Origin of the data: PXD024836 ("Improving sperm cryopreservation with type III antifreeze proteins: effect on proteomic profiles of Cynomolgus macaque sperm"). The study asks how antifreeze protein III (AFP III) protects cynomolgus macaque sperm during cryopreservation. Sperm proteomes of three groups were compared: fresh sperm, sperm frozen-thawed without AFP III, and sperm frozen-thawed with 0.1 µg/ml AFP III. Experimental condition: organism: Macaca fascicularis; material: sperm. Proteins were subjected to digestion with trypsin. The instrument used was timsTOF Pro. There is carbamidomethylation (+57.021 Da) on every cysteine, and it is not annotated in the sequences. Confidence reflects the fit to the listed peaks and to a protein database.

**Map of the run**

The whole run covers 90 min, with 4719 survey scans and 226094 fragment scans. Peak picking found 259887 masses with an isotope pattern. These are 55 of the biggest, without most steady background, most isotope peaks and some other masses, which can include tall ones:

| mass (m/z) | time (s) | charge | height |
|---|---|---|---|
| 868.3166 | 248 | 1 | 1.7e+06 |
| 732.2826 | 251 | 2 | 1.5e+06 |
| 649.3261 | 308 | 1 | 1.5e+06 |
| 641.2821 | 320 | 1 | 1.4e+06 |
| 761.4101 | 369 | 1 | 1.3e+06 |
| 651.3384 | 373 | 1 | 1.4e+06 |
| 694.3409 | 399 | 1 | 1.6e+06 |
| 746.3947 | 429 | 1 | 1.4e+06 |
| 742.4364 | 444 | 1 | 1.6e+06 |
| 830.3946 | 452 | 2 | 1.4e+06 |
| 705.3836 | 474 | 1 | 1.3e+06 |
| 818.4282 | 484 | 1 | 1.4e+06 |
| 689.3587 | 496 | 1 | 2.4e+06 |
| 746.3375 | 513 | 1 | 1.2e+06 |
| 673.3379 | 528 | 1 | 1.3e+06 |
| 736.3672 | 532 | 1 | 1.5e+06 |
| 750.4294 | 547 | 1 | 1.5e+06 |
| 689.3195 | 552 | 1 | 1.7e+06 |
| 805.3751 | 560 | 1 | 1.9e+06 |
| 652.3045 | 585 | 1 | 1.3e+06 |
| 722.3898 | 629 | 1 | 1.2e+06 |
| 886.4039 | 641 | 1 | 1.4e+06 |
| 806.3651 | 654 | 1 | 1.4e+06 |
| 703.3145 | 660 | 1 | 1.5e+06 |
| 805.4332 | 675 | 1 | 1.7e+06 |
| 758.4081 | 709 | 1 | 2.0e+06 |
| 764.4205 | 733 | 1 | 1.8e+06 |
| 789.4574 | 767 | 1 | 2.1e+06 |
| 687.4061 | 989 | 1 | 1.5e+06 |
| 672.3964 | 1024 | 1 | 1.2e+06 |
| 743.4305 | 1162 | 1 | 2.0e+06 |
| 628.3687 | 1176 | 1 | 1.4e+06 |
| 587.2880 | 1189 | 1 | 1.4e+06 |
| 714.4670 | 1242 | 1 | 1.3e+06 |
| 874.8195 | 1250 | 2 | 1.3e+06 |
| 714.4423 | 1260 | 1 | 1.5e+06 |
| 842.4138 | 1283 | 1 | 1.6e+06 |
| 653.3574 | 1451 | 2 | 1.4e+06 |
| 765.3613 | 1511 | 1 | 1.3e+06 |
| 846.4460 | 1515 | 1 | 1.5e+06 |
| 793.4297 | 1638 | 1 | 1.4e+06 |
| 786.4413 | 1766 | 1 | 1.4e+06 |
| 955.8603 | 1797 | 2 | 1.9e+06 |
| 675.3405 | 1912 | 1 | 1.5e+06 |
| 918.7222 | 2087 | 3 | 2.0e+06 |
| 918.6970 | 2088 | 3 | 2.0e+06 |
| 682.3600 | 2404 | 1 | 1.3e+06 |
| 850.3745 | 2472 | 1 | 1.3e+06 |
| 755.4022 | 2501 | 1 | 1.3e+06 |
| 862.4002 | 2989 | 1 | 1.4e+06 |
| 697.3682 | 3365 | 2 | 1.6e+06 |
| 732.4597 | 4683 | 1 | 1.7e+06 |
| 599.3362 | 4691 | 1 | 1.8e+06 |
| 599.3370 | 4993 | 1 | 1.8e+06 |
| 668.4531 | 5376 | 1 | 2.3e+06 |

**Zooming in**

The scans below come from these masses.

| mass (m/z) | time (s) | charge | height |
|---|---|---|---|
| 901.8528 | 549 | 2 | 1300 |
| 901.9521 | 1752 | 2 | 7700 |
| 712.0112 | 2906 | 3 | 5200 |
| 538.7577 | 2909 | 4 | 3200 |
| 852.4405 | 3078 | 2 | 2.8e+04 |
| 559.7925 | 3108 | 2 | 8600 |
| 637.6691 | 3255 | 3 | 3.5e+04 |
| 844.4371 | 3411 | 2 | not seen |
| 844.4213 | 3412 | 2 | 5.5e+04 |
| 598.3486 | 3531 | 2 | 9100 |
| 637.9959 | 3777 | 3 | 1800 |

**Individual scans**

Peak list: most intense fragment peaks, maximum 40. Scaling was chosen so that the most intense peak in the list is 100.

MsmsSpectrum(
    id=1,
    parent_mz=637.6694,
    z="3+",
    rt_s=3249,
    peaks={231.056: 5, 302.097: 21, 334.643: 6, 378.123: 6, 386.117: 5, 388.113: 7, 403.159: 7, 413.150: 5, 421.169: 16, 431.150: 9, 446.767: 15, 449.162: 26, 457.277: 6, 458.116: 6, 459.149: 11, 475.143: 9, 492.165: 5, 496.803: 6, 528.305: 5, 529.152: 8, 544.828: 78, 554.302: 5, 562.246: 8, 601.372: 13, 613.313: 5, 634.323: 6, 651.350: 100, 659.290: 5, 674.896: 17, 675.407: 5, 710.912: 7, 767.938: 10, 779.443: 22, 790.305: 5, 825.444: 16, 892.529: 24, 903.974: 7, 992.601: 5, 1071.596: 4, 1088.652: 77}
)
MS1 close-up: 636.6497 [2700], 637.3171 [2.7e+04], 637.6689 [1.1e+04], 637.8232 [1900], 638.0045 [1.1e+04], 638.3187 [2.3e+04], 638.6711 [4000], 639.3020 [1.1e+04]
Best match: NFDDAFLPVLKPHLER (very strong, 99%)
Assignments: [(302.097, "int. DDA"), (446.767, "y7²⁺"), (449.162, "int. FDDA"), (457.277, "int. FLPV"), (475.143, "b4-NH3"), (492.165, "b4"), (544.828, "y9²⁺"), (554.302, "y4"), (601.372, "y10²⁺"), (634.323, "y5-NH3"), (651.350, "y5"), (674.896, "y11²⁺"), (767.938, "y13²⁺"), (779.443, "y6"), (825.444, "y14²⁺"), (892.529, "y7"), (1088.652, "y9")]

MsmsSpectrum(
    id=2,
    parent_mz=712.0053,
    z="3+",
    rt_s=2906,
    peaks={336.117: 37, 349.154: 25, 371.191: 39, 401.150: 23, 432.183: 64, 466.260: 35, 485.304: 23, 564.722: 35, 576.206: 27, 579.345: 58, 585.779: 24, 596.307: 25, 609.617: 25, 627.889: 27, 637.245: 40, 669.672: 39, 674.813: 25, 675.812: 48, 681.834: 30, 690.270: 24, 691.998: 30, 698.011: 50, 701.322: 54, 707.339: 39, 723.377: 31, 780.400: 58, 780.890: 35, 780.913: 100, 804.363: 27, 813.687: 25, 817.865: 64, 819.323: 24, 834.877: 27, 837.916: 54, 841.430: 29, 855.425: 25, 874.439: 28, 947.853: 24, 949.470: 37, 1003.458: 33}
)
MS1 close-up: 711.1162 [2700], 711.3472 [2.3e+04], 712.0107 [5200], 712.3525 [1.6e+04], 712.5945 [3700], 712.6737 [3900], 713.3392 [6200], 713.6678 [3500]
Best match: [Glu->pyro-Glu]-EQGYDPFKEDLNHLVGYK (weak, 40%) / something unlisted (weak, 60%)
Assignments: [(466.260, "y4"), (579.345, "y5"), (585.779, "y10-NH3²⁺"), (723.377, "y12-NH3²⁺"), (780.400, "y13²⁺"), (819.323, "b7"), (834.877, "b14²⁺"), (837.916, "y14²⁺")]

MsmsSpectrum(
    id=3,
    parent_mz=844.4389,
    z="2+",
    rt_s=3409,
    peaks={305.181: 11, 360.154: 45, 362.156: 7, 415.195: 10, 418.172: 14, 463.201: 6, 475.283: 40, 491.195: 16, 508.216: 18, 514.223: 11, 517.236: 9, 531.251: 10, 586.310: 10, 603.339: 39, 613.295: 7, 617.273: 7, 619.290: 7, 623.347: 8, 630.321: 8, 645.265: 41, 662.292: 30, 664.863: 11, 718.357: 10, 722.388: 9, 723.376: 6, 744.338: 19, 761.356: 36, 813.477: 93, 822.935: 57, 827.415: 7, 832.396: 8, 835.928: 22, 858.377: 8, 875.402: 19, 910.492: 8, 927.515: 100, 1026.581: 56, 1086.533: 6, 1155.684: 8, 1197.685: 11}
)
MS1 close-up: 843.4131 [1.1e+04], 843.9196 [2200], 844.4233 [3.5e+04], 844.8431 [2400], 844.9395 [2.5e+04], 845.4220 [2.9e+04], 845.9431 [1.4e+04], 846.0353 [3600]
Best match: MLDMK[Carbamyl]VNPIQGLASK (strong, 90%)
Assignments: [(305.181, "y3"), (360.154, "b3"), (418.172, "int. DMK[Carbamyl]"), (463.201, "a4"), (475.283, "y5"), (491.195, "b4"), (517.236, "int. DMK[Carbamyl]V"), (531.251, "int. LDMK[Carbamyl]"), (586.310, "y6-NH3"), (603.339, "y6"), (645.265, "b5-NH3"), (662.292, "b5"), (664.863, "y12²⁺"), (744.338, "b6-NH3"), (761.356, "b6"), (813.477, "y8"), (835.928, "parent-NH3²⁺"), (858.377, "b7-NH3"), (875.402, "b7"), (910.492, "y9-NH3"), (927.515, "y9"), (1026.581, "y10"), (1197.685, "y11")]

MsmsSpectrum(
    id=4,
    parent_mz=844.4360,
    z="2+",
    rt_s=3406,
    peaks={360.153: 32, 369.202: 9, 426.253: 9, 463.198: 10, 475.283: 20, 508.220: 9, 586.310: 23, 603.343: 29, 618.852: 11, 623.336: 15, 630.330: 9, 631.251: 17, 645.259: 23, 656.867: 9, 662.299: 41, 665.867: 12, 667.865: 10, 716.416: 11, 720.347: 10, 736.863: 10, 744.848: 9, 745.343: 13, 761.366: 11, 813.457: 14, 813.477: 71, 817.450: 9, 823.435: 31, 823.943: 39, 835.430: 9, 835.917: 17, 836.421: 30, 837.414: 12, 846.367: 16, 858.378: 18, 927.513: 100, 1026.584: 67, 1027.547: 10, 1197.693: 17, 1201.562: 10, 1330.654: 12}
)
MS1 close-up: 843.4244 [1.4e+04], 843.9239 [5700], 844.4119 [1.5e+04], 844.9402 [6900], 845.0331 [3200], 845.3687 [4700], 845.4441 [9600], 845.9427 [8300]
Same precursor as scan 3 and at about the same time. Shared peaks include that scan's b5, b6, y5, y6, y8, y9, y10 and y11.
Best match: MLDMK[Carbamyl]VNPIQGLASK (strong, 90%)
Assignments: [(360.153, "b3"), (475.283, "y5"), (586.310, "y6-NH3"), (603.343, "y6"), (645.259, "b5-NH3"), (662.299, "b5"), (716.416, "y7"), (761.366, "b6"), (813.477, "y8"), (835.430, "parent-H2O²⁺"), (835.917, "parent-NH3²⁺"), (836.421, "parent-NH3²⁺ isotope"), (858.378, "b7-NH3"), (927.513, "y9"), (1026.584, "y10"), (1197.693, "y11")]

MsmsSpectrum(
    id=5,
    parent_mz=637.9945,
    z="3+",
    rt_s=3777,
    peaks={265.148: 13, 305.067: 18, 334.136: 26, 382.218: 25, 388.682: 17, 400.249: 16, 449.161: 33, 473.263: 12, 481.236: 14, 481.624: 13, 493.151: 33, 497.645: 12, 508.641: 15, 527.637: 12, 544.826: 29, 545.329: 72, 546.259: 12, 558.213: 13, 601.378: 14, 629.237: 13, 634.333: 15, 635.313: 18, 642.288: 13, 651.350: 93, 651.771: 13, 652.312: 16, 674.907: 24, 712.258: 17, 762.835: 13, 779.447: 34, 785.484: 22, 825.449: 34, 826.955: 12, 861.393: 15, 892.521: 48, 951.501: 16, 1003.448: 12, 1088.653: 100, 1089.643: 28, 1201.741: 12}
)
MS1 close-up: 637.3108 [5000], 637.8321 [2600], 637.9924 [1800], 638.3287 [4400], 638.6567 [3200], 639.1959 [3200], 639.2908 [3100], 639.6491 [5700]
Relative to scan 1, this peptide measures about 0.98 Da heavier. The peaks in common include that scan's y5, y6, y7, y9, y9²⁺, y10²⁺, y11²⁺ and y14²⁺. Shifted by that mass: that scan's b4 to 493.151.
Best match: N[Deamidated]FDDAFLPVLKPHLER (strong, 95%)
Assignments: [(334.136, "int. DAF"), (449.161, "int. FDDA"), (493.151, "b4"), (544.826, "y9²⁺"), (601.378, "y10²⁺"), (634.333, "y5-NH3"), (651.350, "y5"), (674.907, "y11²⁺"), (779.447, "y6"), (825.449, "y14²⁺"), (892.521, "y7"), (1003.448, "b9-NH3"), (1088.653, "y9"), (1201.741, "y10")]

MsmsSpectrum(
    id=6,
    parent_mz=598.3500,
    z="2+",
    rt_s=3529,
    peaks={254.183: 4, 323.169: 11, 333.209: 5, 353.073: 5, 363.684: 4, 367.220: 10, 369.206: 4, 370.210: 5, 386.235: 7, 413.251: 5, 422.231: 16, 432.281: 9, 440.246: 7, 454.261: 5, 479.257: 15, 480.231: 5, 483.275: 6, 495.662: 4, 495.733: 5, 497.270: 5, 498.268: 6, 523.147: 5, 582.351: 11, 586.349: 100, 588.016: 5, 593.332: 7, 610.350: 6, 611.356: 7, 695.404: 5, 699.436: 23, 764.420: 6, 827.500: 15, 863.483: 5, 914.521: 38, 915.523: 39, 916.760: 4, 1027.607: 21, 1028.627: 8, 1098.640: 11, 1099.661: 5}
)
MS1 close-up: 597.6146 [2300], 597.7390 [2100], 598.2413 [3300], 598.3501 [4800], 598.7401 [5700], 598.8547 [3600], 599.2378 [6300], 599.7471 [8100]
Best match: PAISQIPGVSVK (very strong, 99%)
Assignments: [(254.183, "a3"), (333.209, "y3"), (369.206, "b4"), (432.281, "y4"), (440.246, "int. PGVSV"), (479.257, "b5-H2O"), (497.270, "b5"), (582.351, "a6"), (586.349, "y6"), (593.332, "b6-NH3"), (610.350, "b6"), (699.436, "y7"), (764.420, "b8"), (827.500, "y8"), (863.483, "b9"), (914.521, "y9"), (915.523, "y9 isotope"), (1027.607, "y10"), (1098.640, "y11")]

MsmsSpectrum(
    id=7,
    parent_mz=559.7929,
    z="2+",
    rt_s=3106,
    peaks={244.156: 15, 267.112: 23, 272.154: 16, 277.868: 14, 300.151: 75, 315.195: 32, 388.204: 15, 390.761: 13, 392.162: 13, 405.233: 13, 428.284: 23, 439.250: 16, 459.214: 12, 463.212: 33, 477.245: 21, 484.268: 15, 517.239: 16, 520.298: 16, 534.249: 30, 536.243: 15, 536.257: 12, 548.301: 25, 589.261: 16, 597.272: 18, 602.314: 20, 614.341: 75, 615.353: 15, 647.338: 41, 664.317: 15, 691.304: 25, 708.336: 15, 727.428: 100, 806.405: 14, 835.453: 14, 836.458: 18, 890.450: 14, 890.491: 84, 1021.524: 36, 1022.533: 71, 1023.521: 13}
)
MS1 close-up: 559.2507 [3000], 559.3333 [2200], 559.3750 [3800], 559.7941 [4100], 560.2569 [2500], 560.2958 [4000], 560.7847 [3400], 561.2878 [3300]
Best match: PMYLGELAPK (very strong, 99%)
Assignments: [(300.151, "int. LGE"), (315.195, "y3"), (392.162, "b3"), (428.284, "y4"), (463.212, "int. YLGE"), (614.341, "y6"), (691.304, "b6"), (727.428, "y7"), (890.491, "y8"), (1021.524, "y9")]

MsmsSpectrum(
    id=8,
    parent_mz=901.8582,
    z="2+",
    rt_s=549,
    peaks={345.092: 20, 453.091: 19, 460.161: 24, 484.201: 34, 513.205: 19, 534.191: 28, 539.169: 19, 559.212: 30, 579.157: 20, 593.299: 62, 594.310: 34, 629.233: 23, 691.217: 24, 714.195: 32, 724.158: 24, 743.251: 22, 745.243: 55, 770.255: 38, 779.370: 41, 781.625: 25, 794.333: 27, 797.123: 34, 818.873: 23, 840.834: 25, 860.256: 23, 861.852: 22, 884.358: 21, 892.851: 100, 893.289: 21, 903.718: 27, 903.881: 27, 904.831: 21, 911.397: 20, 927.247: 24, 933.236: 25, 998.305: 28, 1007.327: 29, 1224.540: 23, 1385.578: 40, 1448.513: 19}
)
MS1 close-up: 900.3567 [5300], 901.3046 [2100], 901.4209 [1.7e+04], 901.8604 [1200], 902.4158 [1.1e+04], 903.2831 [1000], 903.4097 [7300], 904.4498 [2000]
Best match: ESSDCSTEQWPDHPK (weak, 60%) / something unlisted (weak, 40%)
Assignments: [(593.299, "y5"), (779.370, "y6"), (892.851, "parent-H2O²⁺"), (1007.327, "b9-NH3"), (1224.540, "y10")]

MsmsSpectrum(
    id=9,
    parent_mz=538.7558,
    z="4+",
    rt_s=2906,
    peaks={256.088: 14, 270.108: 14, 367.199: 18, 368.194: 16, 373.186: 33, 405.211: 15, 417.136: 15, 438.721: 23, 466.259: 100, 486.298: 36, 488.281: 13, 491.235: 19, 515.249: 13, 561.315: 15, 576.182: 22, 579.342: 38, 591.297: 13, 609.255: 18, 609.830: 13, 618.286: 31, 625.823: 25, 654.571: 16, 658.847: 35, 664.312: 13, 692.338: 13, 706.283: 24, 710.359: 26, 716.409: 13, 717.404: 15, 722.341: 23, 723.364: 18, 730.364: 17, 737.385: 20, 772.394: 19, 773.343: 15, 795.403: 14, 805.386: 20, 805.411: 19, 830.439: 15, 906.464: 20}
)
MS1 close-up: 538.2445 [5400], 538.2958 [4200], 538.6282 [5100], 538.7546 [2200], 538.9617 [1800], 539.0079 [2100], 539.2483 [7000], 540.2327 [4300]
Best match: EQGYDPFKEDLNHLVGYK (strong, 90%)
Assignments: [(405.211, "int. FKE"), (466.259, "y4"), (576.182, "b5-NH3"), (579.342, "y5"), (716.409, "y6"), (723.364, "y12-NH3²⁺"), (730.364, "int. PFKEDL"), (830.439, "y7")]

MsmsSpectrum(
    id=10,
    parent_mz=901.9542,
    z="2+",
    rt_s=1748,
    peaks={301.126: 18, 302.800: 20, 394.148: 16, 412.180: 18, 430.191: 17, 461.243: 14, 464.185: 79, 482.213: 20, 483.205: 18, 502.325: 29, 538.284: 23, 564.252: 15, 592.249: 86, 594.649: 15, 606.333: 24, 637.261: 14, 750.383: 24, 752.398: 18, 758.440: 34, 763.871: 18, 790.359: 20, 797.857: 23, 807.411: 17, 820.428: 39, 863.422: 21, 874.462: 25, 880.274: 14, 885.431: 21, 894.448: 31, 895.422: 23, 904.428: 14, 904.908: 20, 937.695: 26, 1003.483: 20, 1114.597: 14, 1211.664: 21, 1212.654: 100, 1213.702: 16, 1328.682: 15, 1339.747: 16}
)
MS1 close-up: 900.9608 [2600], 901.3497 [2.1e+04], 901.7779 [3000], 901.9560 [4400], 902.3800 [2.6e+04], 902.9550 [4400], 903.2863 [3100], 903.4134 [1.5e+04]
Best match: YHYQPQLDQQTLIR (strong, 90%)
Assignments: [(301.126, "b2"), (464.185, "b3"), (502.325, "y4"), (564.252, "a4"), (592.249, "b4"), (606.333, "y10²⁺"), (758.440, "y6"), (820.428, "y13²⁺"), (1114.597, "y9"), (1211.664, "y10"), (1339.747, "y11")]

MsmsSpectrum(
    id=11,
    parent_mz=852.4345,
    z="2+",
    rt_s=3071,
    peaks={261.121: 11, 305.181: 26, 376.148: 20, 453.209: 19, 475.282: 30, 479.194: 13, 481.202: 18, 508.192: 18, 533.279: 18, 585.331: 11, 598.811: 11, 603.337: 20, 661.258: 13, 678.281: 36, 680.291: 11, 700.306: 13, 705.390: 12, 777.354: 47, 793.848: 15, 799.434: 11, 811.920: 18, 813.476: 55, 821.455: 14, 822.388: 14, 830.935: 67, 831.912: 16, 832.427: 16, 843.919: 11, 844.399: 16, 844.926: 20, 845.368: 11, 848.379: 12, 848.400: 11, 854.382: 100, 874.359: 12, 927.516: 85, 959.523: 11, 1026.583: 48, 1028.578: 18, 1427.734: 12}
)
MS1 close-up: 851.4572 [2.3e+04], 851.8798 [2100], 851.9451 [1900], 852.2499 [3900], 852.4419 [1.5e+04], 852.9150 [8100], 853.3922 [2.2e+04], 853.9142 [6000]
Compared with scan 3, this peptide measures about 15.99 Da heavier. Shared peaks include scan 3's y3, y5, y6, y8, y9 and y10. Shifted by that mass: scan 3's b3 to 376.148, b5 to 678.281, b6 to 777.354.
Best match: M[Oxidation]LDMK[Carbamyl]VNPIQGLASK (strong, 90%)
Assignments: [(261.121, "b2"), (305.181, "y3"), (376.148, "b3"), (475.282, "y5"), (585.331, "y6-H2O"), (603.337, "y6"), (661.258, "b5-NH3"), (678.281, "b5"), (777.354, "b6"), (813.476, "y8"), (843.919, "parent-NH3²⁺"), (927.516, "y9"), (1026.583, "y10")]

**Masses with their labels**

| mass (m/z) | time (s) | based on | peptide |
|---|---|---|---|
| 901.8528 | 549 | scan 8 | ESSDCSTEQWPDHPK (uncertain) |
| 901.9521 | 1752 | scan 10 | YHYQPQLDQQTLIR |
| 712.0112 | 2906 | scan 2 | [Glu->pyro-Glu]-EQGYDPFKEDLNHLVGYK (only a guess) |
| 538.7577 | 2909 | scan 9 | EQGYDPFKEDLNHLVGYK |
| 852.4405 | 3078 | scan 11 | M[Oxidation]LDMK[Carbamyl]VNPIQGLASK |
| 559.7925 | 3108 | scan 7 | PMYLGELAPK |
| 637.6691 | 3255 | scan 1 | NFDDAFLPVLKPHLER |
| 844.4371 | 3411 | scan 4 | MLDMK[Carbamyl]VNPIQGLASK |
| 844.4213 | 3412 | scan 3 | MLDMK[Carbamyl]VNPIQGLASK |
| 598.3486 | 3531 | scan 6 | PAISQIPGVSVK |
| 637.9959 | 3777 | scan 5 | N[Deamidated]FDDAFLPVLKPHLER |